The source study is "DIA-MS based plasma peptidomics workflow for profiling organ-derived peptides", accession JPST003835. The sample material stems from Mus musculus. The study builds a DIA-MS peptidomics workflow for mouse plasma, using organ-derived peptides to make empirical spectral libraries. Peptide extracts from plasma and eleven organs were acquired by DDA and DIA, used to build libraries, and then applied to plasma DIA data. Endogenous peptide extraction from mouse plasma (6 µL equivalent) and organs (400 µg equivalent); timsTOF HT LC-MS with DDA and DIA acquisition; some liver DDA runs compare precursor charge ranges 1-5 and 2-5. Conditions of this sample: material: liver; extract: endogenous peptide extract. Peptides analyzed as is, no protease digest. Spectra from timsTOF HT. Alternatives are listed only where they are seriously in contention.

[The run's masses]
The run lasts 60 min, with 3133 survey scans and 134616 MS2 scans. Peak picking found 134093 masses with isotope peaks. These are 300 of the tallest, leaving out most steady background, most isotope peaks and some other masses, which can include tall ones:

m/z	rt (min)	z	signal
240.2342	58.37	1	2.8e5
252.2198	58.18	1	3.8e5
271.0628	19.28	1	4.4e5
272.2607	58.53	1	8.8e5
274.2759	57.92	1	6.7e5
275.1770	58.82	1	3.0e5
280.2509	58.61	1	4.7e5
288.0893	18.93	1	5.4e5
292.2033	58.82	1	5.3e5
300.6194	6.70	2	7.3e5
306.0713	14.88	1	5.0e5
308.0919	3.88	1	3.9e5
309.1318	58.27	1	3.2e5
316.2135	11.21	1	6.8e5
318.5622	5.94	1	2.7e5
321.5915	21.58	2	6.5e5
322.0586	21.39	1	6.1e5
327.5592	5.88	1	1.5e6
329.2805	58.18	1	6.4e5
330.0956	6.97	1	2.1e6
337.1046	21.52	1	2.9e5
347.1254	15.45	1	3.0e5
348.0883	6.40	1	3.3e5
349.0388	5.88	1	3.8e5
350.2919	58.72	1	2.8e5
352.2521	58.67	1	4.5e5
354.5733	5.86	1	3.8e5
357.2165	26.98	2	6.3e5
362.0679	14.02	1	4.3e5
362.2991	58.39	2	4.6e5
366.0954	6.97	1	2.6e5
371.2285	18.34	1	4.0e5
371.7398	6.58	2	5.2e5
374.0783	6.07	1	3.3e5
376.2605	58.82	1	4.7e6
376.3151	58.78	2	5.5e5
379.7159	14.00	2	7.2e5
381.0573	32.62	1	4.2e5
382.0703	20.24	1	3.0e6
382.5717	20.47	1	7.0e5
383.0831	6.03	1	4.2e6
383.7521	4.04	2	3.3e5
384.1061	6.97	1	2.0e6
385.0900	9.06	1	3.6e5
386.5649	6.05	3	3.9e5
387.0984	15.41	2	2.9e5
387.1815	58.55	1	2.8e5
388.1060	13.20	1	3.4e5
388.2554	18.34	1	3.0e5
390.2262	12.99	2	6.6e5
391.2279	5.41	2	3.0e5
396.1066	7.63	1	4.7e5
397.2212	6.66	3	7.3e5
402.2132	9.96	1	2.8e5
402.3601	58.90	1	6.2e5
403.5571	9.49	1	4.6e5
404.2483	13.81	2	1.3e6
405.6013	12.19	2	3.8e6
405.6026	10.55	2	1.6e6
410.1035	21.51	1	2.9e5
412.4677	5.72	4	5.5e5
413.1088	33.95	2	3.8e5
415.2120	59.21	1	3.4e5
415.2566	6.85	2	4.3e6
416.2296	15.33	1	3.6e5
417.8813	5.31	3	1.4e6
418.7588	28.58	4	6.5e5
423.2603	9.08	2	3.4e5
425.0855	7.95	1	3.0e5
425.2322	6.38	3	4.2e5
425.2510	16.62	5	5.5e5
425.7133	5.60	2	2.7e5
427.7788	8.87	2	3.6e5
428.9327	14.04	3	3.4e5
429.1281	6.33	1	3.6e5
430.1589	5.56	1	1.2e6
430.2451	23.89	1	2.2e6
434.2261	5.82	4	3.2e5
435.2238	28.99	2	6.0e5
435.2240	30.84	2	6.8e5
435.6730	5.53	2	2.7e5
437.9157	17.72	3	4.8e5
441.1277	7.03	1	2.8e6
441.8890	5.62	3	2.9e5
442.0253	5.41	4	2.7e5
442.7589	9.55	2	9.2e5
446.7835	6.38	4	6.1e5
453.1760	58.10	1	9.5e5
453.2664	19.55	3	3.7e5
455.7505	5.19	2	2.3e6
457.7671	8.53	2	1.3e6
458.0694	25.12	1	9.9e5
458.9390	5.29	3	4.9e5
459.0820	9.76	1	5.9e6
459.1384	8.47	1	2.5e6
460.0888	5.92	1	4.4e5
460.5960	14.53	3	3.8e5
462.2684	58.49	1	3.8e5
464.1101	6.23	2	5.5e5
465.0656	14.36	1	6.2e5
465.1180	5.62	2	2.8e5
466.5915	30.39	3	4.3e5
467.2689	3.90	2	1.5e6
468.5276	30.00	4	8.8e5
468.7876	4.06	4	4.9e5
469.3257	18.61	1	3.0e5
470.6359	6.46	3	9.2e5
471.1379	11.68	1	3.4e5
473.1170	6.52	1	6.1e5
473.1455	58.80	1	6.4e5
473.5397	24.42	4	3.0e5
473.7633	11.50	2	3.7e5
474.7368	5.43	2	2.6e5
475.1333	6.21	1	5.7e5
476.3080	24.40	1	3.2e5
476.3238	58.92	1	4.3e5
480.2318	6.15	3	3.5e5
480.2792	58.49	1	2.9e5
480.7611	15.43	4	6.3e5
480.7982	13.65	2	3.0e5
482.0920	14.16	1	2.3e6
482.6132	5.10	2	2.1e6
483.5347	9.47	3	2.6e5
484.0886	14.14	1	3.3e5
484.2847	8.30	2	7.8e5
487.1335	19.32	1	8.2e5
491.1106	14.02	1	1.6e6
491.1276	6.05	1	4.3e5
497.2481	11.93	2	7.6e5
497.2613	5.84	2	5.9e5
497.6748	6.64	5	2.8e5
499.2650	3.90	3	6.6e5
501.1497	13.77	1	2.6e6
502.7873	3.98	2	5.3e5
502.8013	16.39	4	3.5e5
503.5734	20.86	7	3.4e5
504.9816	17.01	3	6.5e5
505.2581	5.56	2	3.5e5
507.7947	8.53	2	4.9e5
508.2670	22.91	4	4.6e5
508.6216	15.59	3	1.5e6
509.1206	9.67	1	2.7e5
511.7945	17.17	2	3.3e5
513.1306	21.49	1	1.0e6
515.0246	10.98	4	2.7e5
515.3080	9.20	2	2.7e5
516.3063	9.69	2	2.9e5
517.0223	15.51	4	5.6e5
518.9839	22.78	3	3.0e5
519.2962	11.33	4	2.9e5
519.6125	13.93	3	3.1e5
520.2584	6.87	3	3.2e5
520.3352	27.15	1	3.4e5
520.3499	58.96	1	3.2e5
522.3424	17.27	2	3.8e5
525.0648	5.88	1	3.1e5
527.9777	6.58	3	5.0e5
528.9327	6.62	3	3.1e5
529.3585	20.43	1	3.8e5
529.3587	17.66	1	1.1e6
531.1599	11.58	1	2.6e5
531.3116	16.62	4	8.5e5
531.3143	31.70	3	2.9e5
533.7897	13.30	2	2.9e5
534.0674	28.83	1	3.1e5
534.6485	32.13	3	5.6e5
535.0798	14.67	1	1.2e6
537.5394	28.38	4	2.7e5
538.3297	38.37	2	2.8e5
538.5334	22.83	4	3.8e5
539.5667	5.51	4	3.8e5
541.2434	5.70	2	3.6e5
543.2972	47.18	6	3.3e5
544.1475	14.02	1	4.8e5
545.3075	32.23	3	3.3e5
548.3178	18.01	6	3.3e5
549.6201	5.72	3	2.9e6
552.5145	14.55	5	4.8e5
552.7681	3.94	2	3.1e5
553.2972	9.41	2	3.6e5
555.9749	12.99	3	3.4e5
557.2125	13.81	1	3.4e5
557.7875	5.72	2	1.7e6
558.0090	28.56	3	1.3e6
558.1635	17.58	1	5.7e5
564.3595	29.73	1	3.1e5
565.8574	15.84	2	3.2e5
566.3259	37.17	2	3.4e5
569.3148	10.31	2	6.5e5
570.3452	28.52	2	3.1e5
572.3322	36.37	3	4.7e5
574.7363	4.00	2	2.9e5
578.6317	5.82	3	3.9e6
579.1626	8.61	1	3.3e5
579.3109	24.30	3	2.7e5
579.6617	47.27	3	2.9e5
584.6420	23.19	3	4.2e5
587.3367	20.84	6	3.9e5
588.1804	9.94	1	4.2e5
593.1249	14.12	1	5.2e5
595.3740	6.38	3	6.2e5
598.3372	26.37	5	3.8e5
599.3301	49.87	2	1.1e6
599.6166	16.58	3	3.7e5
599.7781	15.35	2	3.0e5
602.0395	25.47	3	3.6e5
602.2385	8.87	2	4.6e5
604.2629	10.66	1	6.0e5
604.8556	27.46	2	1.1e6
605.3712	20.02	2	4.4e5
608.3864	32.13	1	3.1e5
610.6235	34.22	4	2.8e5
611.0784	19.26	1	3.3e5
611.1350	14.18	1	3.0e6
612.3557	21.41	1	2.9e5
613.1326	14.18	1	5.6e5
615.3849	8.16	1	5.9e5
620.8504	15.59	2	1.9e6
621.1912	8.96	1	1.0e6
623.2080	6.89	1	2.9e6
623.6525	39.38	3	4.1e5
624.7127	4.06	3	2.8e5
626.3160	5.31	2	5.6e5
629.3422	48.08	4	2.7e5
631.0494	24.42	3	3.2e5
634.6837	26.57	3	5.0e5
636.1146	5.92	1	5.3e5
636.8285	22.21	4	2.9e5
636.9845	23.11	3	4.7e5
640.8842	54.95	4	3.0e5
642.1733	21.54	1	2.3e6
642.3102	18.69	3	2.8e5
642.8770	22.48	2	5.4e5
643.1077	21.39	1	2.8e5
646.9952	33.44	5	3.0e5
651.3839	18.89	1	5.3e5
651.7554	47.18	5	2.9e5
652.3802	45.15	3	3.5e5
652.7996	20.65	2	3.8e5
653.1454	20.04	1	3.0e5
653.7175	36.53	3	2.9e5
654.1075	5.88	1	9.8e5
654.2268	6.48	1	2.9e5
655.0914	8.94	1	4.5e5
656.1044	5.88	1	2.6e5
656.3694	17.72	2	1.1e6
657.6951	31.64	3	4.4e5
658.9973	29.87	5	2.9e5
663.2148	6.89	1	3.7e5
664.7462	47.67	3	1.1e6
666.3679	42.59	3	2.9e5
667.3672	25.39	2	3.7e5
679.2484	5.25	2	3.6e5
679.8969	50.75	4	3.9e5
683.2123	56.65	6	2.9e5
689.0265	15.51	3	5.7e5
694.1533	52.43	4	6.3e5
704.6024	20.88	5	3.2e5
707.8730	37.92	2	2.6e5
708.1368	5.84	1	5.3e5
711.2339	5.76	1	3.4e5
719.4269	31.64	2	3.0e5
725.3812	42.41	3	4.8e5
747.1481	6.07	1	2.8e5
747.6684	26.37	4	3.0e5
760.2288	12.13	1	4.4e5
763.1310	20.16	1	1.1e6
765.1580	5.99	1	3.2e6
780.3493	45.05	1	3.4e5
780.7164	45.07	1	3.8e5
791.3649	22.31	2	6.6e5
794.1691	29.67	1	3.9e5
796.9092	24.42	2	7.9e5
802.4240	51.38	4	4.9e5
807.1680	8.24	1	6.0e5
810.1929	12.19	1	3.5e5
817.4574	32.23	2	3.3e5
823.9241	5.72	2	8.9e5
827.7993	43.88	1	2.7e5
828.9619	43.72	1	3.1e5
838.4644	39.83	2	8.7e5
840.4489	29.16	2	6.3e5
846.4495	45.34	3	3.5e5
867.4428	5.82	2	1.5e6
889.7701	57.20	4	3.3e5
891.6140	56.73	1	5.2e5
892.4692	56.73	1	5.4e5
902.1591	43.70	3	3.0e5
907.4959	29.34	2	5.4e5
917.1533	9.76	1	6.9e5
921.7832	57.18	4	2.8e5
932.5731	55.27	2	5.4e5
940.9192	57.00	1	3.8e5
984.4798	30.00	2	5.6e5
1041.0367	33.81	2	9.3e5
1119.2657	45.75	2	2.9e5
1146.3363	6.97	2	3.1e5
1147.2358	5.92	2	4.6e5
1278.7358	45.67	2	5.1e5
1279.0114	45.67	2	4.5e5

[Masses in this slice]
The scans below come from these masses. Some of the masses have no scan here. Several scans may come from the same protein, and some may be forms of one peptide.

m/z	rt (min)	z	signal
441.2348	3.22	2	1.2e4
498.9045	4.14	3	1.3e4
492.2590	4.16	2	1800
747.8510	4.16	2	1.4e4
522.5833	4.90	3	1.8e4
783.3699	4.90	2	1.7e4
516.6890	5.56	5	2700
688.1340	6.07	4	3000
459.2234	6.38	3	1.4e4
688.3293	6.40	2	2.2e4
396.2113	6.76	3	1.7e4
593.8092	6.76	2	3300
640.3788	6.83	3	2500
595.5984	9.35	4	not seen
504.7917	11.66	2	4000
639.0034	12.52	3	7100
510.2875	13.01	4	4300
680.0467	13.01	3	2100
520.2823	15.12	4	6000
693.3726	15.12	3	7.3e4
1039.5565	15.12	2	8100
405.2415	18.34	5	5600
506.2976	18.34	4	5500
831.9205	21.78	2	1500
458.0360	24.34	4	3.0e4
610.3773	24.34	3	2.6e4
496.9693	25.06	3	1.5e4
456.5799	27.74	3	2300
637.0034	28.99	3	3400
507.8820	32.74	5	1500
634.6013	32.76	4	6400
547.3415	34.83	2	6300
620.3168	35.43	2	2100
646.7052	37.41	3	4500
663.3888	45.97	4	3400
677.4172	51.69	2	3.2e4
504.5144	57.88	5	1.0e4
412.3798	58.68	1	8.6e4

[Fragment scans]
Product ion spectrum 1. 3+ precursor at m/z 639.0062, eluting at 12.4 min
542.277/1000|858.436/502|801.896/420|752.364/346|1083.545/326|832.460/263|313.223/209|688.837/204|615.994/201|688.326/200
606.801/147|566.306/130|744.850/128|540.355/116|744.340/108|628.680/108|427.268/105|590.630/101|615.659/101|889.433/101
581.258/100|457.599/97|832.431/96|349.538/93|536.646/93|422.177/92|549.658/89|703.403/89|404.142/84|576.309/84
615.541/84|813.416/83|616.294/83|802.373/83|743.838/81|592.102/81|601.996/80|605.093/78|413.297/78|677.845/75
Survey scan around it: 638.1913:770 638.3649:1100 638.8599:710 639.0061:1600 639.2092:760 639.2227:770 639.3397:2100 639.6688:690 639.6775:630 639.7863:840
Annotation: [(313.223, "b3"), (540.355, "b5"), (542.277, "y9^2"), (581.258, "internal PPQEE"), (606.801, "y10^2"), (688.326, "y11^2"), (703.403, "b6"), (743.838, "y12-NH3^2"), (744.340, "y6-NH3"), (752.364, "y12^2"), (801.896, "y13^2"), (832.460, "b7"), (858.436, "y14^2"), (889.433, "y7"), (1083.545, "y9")]
Candidates:
- AKLVQYEPPQEEKRAE - 90%
From: c-Myc-binding protein (Mycbp, Q9EQS3)

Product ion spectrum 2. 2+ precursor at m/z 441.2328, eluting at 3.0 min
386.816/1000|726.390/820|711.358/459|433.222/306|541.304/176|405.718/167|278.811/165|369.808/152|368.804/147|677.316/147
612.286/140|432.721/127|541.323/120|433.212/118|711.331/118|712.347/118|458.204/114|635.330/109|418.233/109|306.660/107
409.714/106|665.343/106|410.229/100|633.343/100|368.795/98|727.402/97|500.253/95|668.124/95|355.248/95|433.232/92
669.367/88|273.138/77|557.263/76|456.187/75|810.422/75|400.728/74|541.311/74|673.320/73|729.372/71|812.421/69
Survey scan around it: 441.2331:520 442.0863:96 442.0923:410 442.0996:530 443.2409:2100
Annotation: [(355.248, "internal VVR"), (405.718, "y7^2"), (432.721, "p-NH3^2"), (456.187, "y4"), (541.311, "b5"), (612.286, "y5"), (669.367, "b6"), (711.358, "y6"), (726.390, "b7"), (810.422, "y7")]
Candidates:
- AVVRDQGH - 99%
From: Cytochrome P450 2D9 (Cyp2d9, P11714)

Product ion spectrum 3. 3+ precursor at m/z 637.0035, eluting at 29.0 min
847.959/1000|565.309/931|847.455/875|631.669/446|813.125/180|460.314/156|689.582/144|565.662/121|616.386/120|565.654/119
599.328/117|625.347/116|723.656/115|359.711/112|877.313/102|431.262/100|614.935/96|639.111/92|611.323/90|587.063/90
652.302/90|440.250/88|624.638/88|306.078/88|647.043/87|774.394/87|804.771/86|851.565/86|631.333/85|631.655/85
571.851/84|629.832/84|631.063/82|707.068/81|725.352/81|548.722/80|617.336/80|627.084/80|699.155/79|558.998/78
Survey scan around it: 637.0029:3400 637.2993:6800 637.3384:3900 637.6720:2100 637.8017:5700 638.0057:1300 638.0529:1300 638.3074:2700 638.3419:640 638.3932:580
Annotation: [(460.314, "y4"), (565.309, "y15^3"), (631.333, "p-NH3^3"), (652.302, "b12-H2O^2"), (725.352, "b13^2"), (847.455, "y15^2"), (847.959, "y15^2 iso1")]
Candidates:
- NTPGHRAVVEEMQSLLK - 60%
- anything else - 40%
From: Transducin beta-like protein 2 (Tbl2, Q9R099), if the peptide is right

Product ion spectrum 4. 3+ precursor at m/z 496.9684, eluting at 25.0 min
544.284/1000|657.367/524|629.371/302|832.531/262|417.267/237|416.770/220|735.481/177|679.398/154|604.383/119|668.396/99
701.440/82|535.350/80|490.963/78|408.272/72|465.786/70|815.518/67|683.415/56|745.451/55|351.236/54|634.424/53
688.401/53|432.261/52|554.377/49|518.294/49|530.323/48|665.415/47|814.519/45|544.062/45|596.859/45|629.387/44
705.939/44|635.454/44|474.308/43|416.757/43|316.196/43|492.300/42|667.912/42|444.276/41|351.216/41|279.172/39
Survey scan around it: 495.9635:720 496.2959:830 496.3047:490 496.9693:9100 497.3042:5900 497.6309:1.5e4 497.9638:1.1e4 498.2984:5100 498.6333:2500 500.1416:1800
Annotation: [(279.172, "y2"), (416.770, "y7^2"), (490.963, "p-H2O^3"), (530.323, "y9^2"), (535.350, "y4"), (544.284, "b5"), (596.859, "b11-H2O^2"), (629.371, "a6"), (634.424, "y5"), (657.367, "b6"), (679.398, "b12^2"), (701.440, "y12^2"), (735.481, "y6"), (814.519, "y7-H2O"), (815.518, "y7-NH3"), (832.531, "y7")]
Candidates:
- SRVSNLPTVKKFL - 99%
From: Glutathione S-transferase A3 (Gsta3, P30115)

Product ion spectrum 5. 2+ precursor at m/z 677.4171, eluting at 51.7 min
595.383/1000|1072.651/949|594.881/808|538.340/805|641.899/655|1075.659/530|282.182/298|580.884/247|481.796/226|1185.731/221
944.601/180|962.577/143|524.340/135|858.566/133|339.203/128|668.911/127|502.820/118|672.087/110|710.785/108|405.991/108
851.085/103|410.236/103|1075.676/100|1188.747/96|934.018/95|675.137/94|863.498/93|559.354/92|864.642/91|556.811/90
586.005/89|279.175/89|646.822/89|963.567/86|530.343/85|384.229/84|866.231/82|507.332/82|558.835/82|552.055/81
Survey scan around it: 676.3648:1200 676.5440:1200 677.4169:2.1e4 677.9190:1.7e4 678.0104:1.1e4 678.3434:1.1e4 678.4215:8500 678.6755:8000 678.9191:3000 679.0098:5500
Annotation: [(279.175, "y2"), (282.182, "b3"), (339.203, "b4"), (410.236, "b5"), (481.796, "b10^2"), (538.340, "b11^2"), (594.881, "b12^2"), (595.383, "b12^2 iso1"), (641.899, "y12^2"), (668.911, "p-NH3^2"), (863.498, "b9"), (944.601, "y8"), (962.577, "b10"), (1072.651, "y10"), (1075.659, "b11"), (1185.731, "y11"), (1188.747, "b12")]
Candidates:
- APLGASPRLVLLF - 99%
From: Phosphomevalonate kinase (Pmvk, Q9D1G2)

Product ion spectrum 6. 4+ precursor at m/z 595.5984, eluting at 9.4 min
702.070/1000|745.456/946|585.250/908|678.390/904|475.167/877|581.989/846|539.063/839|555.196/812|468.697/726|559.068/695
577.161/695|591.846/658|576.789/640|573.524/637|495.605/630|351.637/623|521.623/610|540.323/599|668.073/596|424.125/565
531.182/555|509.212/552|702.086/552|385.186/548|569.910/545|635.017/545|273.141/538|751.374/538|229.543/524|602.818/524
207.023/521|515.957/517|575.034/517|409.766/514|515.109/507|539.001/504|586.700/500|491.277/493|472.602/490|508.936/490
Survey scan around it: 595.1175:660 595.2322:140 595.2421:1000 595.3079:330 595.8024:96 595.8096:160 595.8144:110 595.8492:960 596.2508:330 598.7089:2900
Annotation: [(491.277, "y4"), (521.623, "b15^3"), (678.390, "y19^3"), (702.070, "b20^3"), (745.456, "y14^2")]
Candidates:
- FKANAEKTSGSSIKIVKVSKKE - 60%
- anything else - 40%
From: ATP synthase F(1) complex subunit epsilon, mitochondrial (Atp5f1e, P56382), if the peptide is right

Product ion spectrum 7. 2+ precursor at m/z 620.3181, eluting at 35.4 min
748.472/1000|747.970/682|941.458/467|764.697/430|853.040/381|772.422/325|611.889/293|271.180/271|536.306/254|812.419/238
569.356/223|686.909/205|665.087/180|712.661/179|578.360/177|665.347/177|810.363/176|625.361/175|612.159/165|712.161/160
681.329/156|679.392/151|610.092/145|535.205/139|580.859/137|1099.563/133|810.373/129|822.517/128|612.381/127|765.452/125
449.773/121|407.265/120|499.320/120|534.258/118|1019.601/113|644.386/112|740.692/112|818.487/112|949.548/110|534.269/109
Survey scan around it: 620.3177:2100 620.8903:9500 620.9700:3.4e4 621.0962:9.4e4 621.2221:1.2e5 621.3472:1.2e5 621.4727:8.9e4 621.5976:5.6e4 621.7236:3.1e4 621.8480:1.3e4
Annotation: [(407.265, "y3"), (536.306, "y4"), (665.347, "y5"), (812.419, "y6"), (941.458, "y7")]
Candidates:
- AAGVEFEEKFL - 65%
- AAGVEFEEKFI - 20%
From: Glutathione S-transferase A3 (Gsta3, P30115) (or a close relative)

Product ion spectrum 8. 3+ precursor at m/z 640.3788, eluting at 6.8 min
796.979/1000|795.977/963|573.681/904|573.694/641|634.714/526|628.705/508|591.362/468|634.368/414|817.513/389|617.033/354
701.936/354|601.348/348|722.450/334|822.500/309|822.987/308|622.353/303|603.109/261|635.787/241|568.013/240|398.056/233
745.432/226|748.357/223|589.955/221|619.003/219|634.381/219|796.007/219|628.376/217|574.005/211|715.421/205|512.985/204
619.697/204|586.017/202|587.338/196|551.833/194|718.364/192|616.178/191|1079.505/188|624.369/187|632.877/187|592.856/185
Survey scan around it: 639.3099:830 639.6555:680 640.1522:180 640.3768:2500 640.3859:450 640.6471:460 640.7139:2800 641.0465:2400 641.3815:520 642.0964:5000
Annotation: [(601.348, "b12^2"), (634.368, "p-H2O^3"), (634.714, "p-NH3^3"), (701.936, "y13^2"), (748.357, "b8"), (795.977, "y15^2"), (817.513, "y7"), (822.500, "b16^2")]
Candidates:
- AEKTSGSSIKIVKVSKKE - 90%
From: ATP synthase F(1) complex subunit epsilon, mitochondrial (Atp5f1e, P56382)

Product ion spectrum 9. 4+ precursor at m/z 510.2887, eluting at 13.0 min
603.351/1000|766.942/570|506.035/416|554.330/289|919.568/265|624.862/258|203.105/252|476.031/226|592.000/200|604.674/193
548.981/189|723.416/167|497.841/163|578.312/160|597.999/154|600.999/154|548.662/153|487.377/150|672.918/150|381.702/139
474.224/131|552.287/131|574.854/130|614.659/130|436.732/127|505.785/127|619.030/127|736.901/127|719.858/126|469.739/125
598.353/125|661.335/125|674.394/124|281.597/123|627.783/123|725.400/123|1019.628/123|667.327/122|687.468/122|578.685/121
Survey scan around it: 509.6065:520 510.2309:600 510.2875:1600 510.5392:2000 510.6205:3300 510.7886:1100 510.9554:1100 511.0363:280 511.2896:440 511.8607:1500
Annotation: [(203.105, "a2"), (381.702, "b7^2"), (505.785, "p-H2O^4"), (506.035, "p-NH3^4"), (552.287, "b10-NH3^2"), (554.330, "y16^3"), (603.351, "y17^3"), (667.327, "b13-H2O^2"), (674.394, "y13^2"), (687.468, "y6"), (719.858, "b14^2"), (766.942, "y15^2"), (1019.628, "y10")]
Candidates:
- TEFKANAEKTSGSSIKIVK - 90%
From: ATP synthase F(1) complex subunit epsilon, mitochondrial (Atp5f1e, P56382)

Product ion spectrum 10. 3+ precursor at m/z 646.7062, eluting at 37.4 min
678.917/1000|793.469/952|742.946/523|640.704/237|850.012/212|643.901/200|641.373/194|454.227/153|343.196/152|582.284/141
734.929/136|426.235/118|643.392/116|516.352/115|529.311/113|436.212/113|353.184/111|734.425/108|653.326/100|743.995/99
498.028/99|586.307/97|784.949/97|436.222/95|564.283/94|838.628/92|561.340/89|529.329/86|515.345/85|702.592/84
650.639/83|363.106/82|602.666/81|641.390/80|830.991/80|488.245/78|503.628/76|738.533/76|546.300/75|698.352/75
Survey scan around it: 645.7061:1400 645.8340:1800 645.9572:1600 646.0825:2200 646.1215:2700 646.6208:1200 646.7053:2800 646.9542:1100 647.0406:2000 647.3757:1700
Annotation: [(343.196, "internal QLT"), (353.184, "b3"), (426.235, "a4"), (436.222, "b4-H2O"), (454.227, "b4"), (516.352, "y5"), (564.283, "b5-H2O"), (582.284, "b5"), (640.704, "p-H2O^3"), (643.392, "y12^2"), (653.326, "b6"), (678.917, "y13^2"), (734.425, "y14-NH3^2"), (734.929, "y14-NH3^2 iso1"), (742.946, "y14^2"), (784.949, "y15-NH3^2"), (793.469, "y15^2"), (850.012, "y16^2")]
Candidates:
- (pyro)-QQLTQAQEALKSLGALKK - 90%
From: Transducin beta-like protein 2 (Tbl2, Q9R099)

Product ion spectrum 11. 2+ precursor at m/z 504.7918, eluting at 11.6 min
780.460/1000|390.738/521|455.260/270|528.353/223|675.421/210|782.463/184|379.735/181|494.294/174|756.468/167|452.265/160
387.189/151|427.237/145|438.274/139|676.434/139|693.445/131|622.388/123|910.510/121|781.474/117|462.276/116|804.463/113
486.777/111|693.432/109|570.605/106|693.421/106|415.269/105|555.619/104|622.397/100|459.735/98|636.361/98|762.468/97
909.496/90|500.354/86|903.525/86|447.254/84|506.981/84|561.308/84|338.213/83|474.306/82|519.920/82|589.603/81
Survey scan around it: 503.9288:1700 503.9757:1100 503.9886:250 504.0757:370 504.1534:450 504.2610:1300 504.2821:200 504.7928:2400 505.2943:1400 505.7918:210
Annotation: [(338.213, "y6-H2O^2"), (387.189, "b4"), (390.738, "y7^2"), (415.269, "internal SAKK"), (452.265, "b8^2"), (455.260, "y8^2"), (494.294, "y4"), (622.388, "y5"), (675.421, "y6-H2O"), (693.432, "y6"), (756.468, "b7"), (780.460, "y7"), (903.525, "b8"), (909.496, "y8")]
Candidates:
- VESAKKIFS - 99%
From: Glutathione S-transferase A3 (Gsta3, P30115)

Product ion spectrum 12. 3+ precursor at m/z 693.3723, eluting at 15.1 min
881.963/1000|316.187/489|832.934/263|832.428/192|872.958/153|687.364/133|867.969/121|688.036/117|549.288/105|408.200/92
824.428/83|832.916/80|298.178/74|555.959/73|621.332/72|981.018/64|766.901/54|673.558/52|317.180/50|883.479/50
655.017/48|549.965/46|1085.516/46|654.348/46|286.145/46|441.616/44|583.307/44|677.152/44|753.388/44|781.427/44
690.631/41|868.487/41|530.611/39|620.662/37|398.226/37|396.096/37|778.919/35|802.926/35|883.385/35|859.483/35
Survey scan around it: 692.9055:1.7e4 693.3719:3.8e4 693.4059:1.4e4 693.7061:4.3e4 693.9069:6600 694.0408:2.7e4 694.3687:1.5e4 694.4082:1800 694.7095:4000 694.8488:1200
Annotation: [(298.178, "y3-H2O"), (316.187, "y3"), (408.200, "b4"), (687.364, "p-H2O^3"), (753.388, "b15^2"), (832.428, "b17^2"), (832.934, "b17^2 iso1"), (872.958, "b18-H2O^2"), (881.963, "b18^2"), (981.018, "b20^2")]
Candidates:
- AHQAKEAAQKAVNSATGVPTV - 90%
From: Polyadenylate-binding protein 1 (Pabpc1, P29341)

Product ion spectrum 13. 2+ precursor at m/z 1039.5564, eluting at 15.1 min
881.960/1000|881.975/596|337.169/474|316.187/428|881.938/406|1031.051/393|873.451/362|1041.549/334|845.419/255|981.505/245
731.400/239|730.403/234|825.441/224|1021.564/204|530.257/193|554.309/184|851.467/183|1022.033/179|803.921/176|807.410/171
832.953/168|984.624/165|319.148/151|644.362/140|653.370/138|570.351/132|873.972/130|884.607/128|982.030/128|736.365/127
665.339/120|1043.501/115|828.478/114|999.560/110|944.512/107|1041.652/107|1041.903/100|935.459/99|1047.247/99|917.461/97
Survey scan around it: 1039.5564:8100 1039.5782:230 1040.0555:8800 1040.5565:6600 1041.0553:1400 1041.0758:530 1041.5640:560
Annotation: [(316.187, "y3"), (319.148, "b3-H2O"), (644.362, "y7"), (665.339, "b6"), (731.400, "y8"), (736.365, "b7"), (803.921, "b16^2"), (807.410, "b8"), (873.451, "b18-NH3^2"), (881.960, "b18^2"), (917.461, "b9-H2O"), (935.459, "b9"), (944.512, "y10"), (1031.051, "p-NH3^2")]
Candidates:
- AHQAKEAAQKAVNSATGVPTV - 90%
From: Polyadenylate-binding protein 1 (Pabpc1, P29341)

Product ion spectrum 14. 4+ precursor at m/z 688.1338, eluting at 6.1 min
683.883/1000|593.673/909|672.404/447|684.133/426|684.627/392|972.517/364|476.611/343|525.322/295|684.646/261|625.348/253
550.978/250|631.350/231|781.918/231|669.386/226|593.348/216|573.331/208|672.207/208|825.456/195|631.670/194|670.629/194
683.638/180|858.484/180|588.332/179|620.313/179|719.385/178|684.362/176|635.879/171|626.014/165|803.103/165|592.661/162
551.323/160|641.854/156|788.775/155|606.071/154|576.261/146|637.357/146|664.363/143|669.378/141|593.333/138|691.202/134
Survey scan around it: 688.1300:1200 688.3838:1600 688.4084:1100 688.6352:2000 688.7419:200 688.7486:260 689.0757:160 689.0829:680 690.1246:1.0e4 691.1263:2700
Annotation: [(593.333, "b15^3"), (631.350, "b16^3"), (683.638, "p-H2O^4"), (683.883, "p-NH3^4"), (684.133, "p-NH3^4 iso1"), (825.456, "b14^2"), (858.484, "y8"), (972.517, "y9")]
Candidates:
- VAKQRIRMANEKHSKNITQRGNVA - 60%
- anything else - 40%
From: Stress-associated endoplasmic reticulum protein 1 (Serp1, Q9Z1W5) (or a close relative), if the peptide is right

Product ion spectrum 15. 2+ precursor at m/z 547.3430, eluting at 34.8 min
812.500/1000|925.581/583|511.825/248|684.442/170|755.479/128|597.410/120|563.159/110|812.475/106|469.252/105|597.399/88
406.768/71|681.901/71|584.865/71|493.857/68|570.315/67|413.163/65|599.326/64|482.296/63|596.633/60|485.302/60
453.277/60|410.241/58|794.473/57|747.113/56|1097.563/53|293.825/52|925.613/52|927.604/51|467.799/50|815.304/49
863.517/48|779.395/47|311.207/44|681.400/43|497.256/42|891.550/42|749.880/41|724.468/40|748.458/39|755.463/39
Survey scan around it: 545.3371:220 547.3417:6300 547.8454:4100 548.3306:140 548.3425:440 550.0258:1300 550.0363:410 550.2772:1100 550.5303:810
Against scan 5, this peptide measures about 260.15 Da lighter. Recurring here: that scan's b5 and b9. Moved by the same mass, divided by the ion's charge: scan 5's y8 to 684.442 (y6 here), y10 to 812.500 (y8 here), y11 to 925.581 (y9 here), y12^2 to 511.825 (y10^2 here).
Annotation: [(410.241, "b5"), (511.825, "y10^2"), (597.410, "y5"), (684.442, "y6"), (755.479, "y7"), (812.500, "y8"), (863.517, "b9"), (925.581, "y9")]
Candidates:
- APLGASPRLVL - 99%
From: Phosphomevalonate kinase (Pmvk, Q9D1G2)

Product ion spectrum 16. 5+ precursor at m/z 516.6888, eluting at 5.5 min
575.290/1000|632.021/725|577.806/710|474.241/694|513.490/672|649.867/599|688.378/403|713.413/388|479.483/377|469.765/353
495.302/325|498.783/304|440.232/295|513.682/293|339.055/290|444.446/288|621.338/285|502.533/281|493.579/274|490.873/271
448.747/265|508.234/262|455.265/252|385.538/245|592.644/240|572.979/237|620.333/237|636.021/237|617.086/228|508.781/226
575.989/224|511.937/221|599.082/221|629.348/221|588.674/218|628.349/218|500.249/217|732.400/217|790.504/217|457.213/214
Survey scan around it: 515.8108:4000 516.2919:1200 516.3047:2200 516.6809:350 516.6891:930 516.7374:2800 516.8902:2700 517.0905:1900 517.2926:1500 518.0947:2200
Annotation: [(385.538, "y10^3"), (457.213, "y4-NH3"), (474.241, "y4"), (575.290, "y5"), (577.806, "y10^2"), (688.378, "y6"), (713.413, "b12^2")]
Candidates:
- VAKQRIRMANEKHSKNITQRGN - 60%
- anything else - 40%
From: Stress-associated endoplasmic reticulum protein 1 (Serp1, Q9Z1W5) (or a close relative), if the peptide is right

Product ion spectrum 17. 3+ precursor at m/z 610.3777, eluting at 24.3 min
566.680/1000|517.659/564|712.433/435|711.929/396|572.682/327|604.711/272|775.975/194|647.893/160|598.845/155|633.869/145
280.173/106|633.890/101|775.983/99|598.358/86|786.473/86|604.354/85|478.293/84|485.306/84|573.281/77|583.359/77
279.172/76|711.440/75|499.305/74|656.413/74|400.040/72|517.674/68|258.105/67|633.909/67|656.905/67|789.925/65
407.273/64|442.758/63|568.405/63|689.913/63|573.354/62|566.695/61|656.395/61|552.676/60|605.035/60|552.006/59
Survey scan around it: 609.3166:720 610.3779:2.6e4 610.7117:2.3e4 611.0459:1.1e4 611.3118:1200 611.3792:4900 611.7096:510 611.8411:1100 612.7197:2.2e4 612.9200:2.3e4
Annotation: [(279.172, "y2"), (407.273, "y3"), (442.758, "b8^2"), (499.305, "b9^2"), (598.358, "b11^2"), (604.711, "p-NH3^3"), (647.893, "b12^2"), (711.929, "b13^2"), (712.433, "b13^2 iso1"), (775.975, "b14^2")]
Candidates:
- ALRSRVSNLPTVKKFL - 90%
From: Glutathione S-transferase A3 (Gsta3, P30115)

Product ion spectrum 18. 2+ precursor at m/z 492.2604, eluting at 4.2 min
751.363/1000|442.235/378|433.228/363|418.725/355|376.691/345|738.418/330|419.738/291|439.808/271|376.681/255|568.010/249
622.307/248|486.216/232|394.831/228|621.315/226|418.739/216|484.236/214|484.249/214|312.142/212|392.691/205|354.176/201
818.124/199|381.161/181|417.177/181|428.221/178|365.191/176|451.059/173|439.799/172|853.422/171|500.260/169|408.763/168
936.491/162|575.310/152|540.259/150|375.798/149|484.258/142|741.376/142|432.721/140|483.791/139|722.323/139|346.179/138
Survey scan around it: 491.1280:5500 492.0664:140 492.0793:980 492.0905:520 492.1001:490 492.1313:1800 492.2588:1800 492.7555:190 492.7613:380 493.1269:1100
Annotation: [(346.179, "b3-NH3"), (365.191, "internal GGHL"), (392.691, "y7^2"), (432.721, "b8^2"), (484.249, "y5"), (500.260, "b4"), (540.259, "b5-NH3"), (621.315, "y6"), (751.363, "b7")]
Candidates:
- KAYHGGHLT - 98%
From: Small ribosomal subunit protein bS16m (Mrps16, Q9CPX7)

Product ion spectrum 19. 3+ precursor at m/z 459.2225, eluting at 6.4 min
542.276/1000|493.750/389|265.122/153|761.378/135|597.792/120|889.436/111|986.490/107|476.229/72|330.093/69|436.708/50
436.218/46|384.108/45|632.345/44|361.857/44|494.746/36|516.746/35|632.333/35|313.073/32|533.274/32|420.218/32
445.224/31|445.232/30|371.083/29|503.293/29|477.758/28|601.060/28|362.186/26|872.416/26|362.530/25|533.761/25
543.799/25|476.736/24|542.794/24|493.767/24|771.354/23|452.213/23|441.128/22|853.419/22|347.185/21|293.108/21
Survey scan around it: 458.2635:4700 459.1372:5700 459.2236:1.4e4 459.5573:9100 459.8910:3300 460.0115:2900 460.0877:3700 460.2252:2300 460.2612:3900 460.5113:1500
Relative to scan 1, this peptide measures about 539.35 Da lighter. Recurring here: scan 1's y7 and y9^2. Shifted by that mass: that scan's b7 to 293.108 (b2 here).
Annotation: [(265.122, "a2"), (293.108, "b2"), (436.218, "y7-H2O^2"), (436.708, "y7-NH3^2"), (445.224, "y7^2"), (452.213, "internal EPPQ"), (493.750, "y8^2"), (503.293, "y4"), (533.274, "y9-H2O^2"), (533.761, "y9-NH3^2"), (542.276, "y9^2"), (597.792, "y10-H2O^2"), (632.333, "y5"), (761.378, "y6"), (872.416, "y7-NH3"), (889.436, "y7"), (986.490, "y8")]
Candidates:
- YEPPQEEKRAE - 99%
From: c-Myc-binding protein (Mycbp, Q9EQS3)

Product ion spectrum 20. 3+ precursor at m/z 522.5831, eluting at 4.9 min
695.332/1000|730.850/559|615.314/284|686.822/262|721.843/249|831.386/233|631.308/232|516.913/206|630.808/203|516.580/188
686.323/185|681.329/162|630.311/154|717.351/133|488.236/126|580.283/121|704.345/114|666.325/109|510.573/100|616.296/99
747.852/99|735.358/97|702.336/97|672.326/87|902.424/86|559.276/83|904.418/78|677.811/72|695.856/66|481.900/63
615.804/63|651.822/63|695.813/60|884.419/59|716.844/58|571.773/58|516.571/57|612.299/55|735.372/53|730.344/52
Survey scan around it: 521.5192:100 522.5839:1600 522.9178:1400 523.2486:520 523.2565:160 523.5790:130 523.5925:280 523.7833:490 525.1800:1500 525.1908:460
Annotation: [(488.236, "internal KETE"), (516.580, "p-H2O^3"), (516.913, "p-NH3^3"), (571.773, "b11-NH3^2"), (580.283, "b11^2"), (615.314, "b6"), (630.808, "b12^2"), (631.308, "y12-H2O^2"), (686.323, "b13-H2O^2"), (686.822, "b13-NH3^2"), (695.332, "b13^2"), (695.813, "y13-NH3^2"), (702.336, "b7"), (704.345, "y13^2"), (717.351, "y7-H2O"), (721.843, "b14-H2O^2"), (730.850, "b14^2"), (735.358, "y7"), (747.852, "y14^2"), (831.386, "b8"), (884.419, "b9-H2O"), (902.424, "b9")]
Candidates:
- ASQKAESEAKETEAS - 99%
From: Small ribosomal subunit protein bS16m (Mrps16, Q9CPX7)

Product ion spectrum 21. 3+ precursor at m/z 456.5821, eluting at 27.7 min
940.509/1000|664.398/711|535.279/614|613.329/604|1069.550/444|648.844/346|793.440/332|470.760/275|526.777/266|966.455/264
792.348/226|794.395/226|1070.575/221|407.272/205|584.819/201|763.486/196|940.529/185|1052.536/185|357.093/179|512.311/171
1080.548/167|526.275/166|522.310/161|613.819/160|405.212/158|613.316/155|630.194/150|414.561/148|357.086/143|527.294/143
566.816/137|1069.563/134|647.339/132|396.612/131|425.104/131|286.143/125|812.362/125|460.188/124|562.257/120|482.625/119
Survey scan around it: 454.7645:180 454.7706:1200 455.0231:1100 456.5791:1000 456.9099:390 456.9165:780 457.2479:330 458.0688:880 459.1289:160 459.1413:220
Annotation: [(405.212, "internal EKF"), (407.272, "y3"), (470.760, "y7^2"), (526.275, "y8-H2O^2"), (526.777, "y8-NH3^2"), (535.279, "y8^2"), (584.819, "y9^2"), (613.329, "y10^2"), (648.844, "y11^2"), (664.398, "y5"), (793.440, "y6"), (940.509, "y7"), (1052.536, "y8-NH3"), (1069.550, "y8")]
Candidates:
- AAGVEFEEKFLK - 99%
From: Glutathione S-transferase A3 (Gsta3, P30115)

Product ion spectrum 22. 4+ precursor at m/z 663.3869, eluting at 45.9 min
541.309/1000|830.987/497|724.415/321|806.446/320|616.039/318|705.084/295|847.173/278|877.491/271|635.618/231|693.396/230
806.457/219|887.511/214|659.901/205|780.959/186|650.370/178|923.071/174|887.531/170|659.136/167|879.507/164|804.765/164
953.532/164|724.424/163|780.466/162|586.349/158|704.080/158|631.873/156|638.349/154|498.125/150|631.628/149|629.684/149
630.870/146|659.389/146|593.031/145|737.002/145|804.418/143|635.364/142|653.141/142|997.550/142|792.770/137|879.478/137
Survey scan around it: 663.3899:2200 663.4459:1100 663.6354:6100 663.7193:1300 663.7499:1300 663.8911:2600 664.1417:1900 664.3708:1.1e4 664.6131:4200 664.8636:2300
Annotation: [(541.309, "b5"), (659.136, "p-NH3^4"), (659.389, "p-NH3^4 iso1"), (704.080, "y18^3"), (780.466, "y12^2"), (806.457, "b8"), (830.987, "y13^2"), (877.491, "b9"), (887.531, "y14^2")]
Candidates:
- (ac)-AASRLPPAALTLKQFMRRQQVLL - 60%
- anything else - 40%
From: LYR motif-containing protein 2 (Lyrm2, Q8R033), if the peptide is right

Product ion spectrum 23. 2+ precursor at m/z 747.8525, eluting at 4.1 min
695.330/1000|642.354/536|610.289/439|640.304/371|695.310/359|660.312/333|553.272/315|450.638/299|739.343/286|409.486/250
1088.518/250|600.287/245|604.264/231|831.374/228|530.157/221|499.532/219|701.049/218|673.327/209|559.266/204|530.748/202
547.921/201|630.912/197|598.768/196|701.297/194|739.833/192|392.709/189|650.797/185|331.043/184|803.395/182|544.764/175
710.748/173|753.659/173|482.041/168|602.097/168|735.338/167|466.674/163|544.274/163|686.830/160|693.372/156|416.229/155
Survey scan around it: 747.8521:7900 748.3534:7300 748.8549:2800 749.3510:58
Relative to scan 20, this peptide measures about 71.04 Da lighter. Shifted by that mass, divided by the ion's charge: that scan's b6 to 544.274 (b5 here), b9 to 831.374 (b8 here), b11^2 to 544.764 (b10^2 here), b14^2 to 695.330 (b13^2 here).
Annotation: [(544.274, "b5"), (544.764, "b10^2"), (640.304, "y12^2"), (650.797, "b12-H2O^2"), (695.330, "b13^2"), (735.338, "y7"), (739.343, "p-NH3^2"), (831.374, "b8"), (1088.518, "b10")]
Candidates:
- SQKAESEAKETEAS - 90%
From: Small ribosomal subunit protein bS16m (Mrps16, Q9CPX7)

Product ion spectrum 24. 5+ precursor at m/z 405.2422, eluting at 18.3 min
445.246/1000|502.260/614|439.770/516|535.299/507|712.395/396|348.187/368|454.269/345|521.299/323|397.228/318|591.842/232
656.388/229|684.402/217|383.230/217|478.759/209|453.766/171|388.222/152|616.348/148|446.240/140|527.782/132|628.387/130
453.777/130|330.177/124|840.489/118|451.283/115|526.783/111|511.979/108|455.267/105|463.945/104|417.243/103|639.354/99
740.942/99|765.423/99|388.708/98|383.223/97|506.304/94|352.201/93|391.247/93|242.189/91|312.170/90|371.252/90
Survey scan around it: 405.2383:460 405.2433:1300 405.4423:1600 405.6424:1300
Annotation: [(330.177, "y4-H2O"), (348.187, "y4"), (388.222, "b7-H2O^2"), (388.708, "b7-NH3^2"), (397.228, "b7^2"), (445.246, "y5"), (453.766, "b8^2"), (502.260, "y6"), (526.783, "b9-NH3^2"), (535.299, "b9^2"), (591.842, "b10^2"), (628.387, "a6"), (639.354, "b6-NH3"), (656.388, "b6"), (712.395, "y8"), (840.489, "y9")]
Candidates:
- RSKNGIHLYLKPLGPGSGK - 99%
From: Cytochrome P450 4B1 (Cyp4b1, Q64462)

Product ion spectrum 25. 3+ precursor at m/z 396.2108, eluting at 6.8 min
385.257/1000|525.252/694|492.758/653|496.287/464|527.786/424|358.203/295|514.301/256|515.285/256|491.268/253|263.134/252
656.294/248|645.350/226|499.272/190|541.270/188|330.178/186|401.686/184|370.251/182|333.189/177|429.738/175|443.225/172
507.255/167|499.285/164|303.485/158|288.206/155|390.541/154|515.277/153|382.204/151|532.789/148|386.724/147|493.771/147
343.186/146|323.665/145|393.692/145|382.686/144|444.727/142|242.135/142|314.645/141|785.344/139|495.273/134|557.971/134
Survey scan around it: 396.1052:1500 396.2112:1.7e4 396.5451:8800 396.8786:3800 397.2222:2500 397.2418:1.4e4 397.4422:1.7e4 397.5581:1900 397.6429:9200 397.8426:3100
Annotation: [(263.134, "b5-NH3^2"), (288.206, "y2"), (385.257, "y3"), (390.541, "p-NH3^3"), (401.686, "b7^2"), (429.738, "y7^2"), (496.287, "y4-H2O"), (499.272, "y8-NH3^2"), (514.301, "y4"), (525.252, "b5-NH3"), (527.786, "y9-NH3^2"), (645.350, "y5"), (656.294, "b6-NH3"), (785.344, "b7-NH3")]
Candidates:
- DGRGRMEPIR - 99%
From: Glutathione S-transferase A3 (Gsta3, P30115)

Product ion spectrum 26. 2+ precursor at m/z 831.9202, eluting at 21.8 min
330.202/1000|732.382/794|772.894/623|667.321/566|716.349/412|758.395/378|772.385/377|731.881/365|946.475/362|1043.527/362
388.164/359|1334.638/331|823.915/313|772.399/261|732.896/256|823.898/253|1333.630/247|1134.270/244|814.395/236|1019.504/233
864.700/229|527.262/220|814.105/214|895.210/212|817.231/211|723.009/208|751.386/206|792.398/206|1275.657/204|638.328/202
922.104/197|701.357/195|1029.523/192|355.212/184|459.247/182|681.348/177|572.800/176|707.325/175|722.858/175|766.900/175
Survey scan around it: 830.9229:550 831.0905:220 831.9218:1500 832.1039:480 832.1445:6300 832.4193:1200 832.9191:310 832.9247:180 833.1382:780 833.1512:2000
Annotation: [(330.202, "y3"), (388.164, "b3"), (459.247, "y4"), (638.328, "y12^2"), (667.321, "b12^2"), (707.325, "b13-NH3^2"), (772.385, "y7"), (1019.504, "b9"), (1275.657, "y12"), (1333.630, "b12"), (1334.638, "b12 iso1")]
Candidates:
- MQQPAVHVQGQEPLT - 90%
From: Polyadenylate-binding protein 1 (Pabpc1, P29341)

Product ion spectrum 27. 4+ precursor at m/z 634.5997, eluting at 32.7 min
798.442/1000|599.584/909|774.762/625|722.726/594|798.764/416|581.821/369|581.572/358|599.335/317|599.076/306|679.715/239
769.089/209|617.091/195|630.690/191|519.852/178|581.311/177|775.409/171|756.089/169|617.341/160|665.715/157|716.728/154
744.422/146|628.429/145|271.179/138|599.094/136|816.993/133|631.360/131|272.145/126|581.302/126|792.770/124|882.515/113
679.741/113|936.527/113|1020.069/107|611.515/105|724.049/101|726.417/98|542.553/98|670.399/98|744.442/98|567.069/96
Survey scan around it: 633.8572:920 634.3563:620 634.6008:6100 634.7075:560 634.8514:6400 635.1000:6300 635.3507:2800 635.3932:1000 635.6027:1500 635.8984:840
Annotation: [(271.179, "y2-NH3"), (628.429, "y5"), (630.690, "y15^3"), (670.399, "y11-NH3^2"), (679.715, "y16^3"), (722.726, "y17^3"), (726.417, "y6-NH3"), (774.762, "y19^3"), (798.442, "y20^3"), (936.527, "y15-H2O^2")]
Candidates:
- AAAGVEFEEKFLKTRDDLARLR - 90%
From: Glutathione S-transferase A3 (Gsta3, P30115)

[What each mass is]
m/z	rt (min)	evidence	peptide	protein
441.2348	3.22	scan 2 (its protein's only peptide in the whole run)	AVVRDQGH	Cyp2d9 (rests on one peptide)
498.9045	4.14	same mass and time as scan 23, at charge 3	SQKAESEAKETEAS	Mrps16
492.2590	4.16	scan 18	KAYHGGHLT	Mrps16
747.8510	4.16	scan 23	SQKAESEAKETEAS	Mrps16
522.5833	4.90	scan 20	ASQKAESEAKETEAS	Mrps16
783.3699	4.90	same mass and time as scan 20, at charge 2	ASQKAESEAKETEAS	Mrps16
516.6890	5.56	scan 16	VAKQRIRMANEKHSKNITQRGN (uncertain)	Serp1 (or a close relative), if the peptide is right
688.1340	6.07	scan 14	VAKQRIRMANEKHSKNITQRGNVA (uncertain)	Serp1 (or a close relative), if the peptide is right
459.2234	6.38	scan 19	YEPPQEEKRAE	Mycbp
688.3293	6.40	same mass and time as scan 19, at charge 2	YEPPQEEKRAE	Mycbp
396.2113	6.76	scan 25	DGRGRMEPIR	Gsta3
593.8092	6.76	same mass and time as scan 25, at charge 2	DGRGRMEPIR	Gsta3
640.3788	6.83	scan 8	AEKTSGSSIKIVKVSKKE	Atp5f1e
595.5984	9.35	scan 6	FKANAEKTSGSSIKIVKVSKKE (uncertain)	Atp5f1e, if the peptide is right
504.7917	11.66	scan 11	VESAKKIFS	Gsta3
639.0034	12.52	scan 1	AKLVQYEPPQEEKRAE	Mycbp
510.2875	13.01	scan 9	TEFKANAEKTSGSSIKIVK	Atp5f1e
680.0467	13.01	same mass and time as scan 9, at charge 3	TEFKANAEKTSGSSIKIVK	Atp5f1e
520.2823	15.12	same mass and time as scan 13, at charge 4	AHQAKEAAQKAVNSATGVPTV	Pabpc1
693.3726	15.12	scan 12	AHQAKEAAQKAVNSATGVPTV	Pabpc1
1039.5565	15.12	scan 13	AHQAKEAAQKAVNSATGVPTV	Pabpc1
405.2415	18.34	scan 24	RSKNGIHLYLKPLGPGSGK	Cyp4b1
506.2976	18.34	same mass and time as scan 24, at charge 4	RSKNGIHLYLKPLGPGSGK	Cyp4b1
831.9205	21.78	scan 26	MQQPAVHVQGQEPLT	Pabpc1
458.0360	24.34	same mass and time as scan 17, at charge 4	ALRSRVSNLPTVKKFL	Gsta3
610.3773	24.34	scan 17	ALRSRVSNLPTVKKFL	Gsta3
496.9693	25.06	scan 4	SRVSNLPTVKKFL	Gsta3
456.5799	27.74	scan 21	AAGVEFEEKFLK	Gsta3
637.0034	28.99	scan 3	NTPGHRAVVEEMQSLLK (uncertain)	Tbl2, if the peptide is right
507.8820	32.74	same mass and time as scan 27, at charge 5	AAAGVEFEEKFLKTRDDLARLR	Gsta3
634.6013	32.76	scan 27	AAAGVEFEEKFLKTRDDLARLR	Gsta3
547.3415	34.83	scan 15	APLGASPRLVL	Pmvk
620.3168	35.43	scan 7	AAGVEFEEKFL (I or L uncertain)	Gsta3 (or a close relative)
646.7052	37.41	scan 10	(pyro)-QQLTQAQEALKSLGALKK	Tbl2
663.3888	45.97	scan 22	(ac)-AASRLPPAALTLKQFMRRQQVLL (uncertain)	Lyrm2, if the peptide is right
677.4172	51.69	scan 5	APLGASPRLVLLF	Pmvk
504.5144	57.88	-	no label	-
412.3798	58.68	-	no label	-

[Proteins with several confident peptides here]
- Scans 1 and 19: 2 peptides of c-Myc-binding protein (Mycbp, Q9EQS3). These scans cover residues 88-103 of its 103 residues.
- Scans 4, 7, 11, 17, 21, 25 and 27: 7 peptides of Glutathione S-transferase A3 (Gsta3, P30115). These scans cover residues 11-20, 24-45, 183-198 and 213-221 of its 221 residues. 1 of the peptides could also come from a close relative.
- Scans 5 and 15: 2 peptides of Phosphomevalonate kinase (Pmvk, Q9D1G2). These scans cover residues 2-14 of its 192 residues.
- Scans 8 and 9: 2 peptides of ATP synthase F(1) complex subunit epsilon, mitochondrial (Atp5f1e, P56382). These scans cover residues 29-52 of its 52 residues. Scan 6 may belong here too.
- Scans 12, 13 and 26: 2 peptides of Polyadenylate-binding protein 1 (Pabpc1, P29341). These scans cover residues 532-546 and 616-636 of its 636 residues.
- Scans 18, 20 and 23: 3 peptides of Small ribosomal subunit protein bS16m (Mrps16, Q9CPX7). These scans cover residues 10-18 and 121-135 of its 135 residues.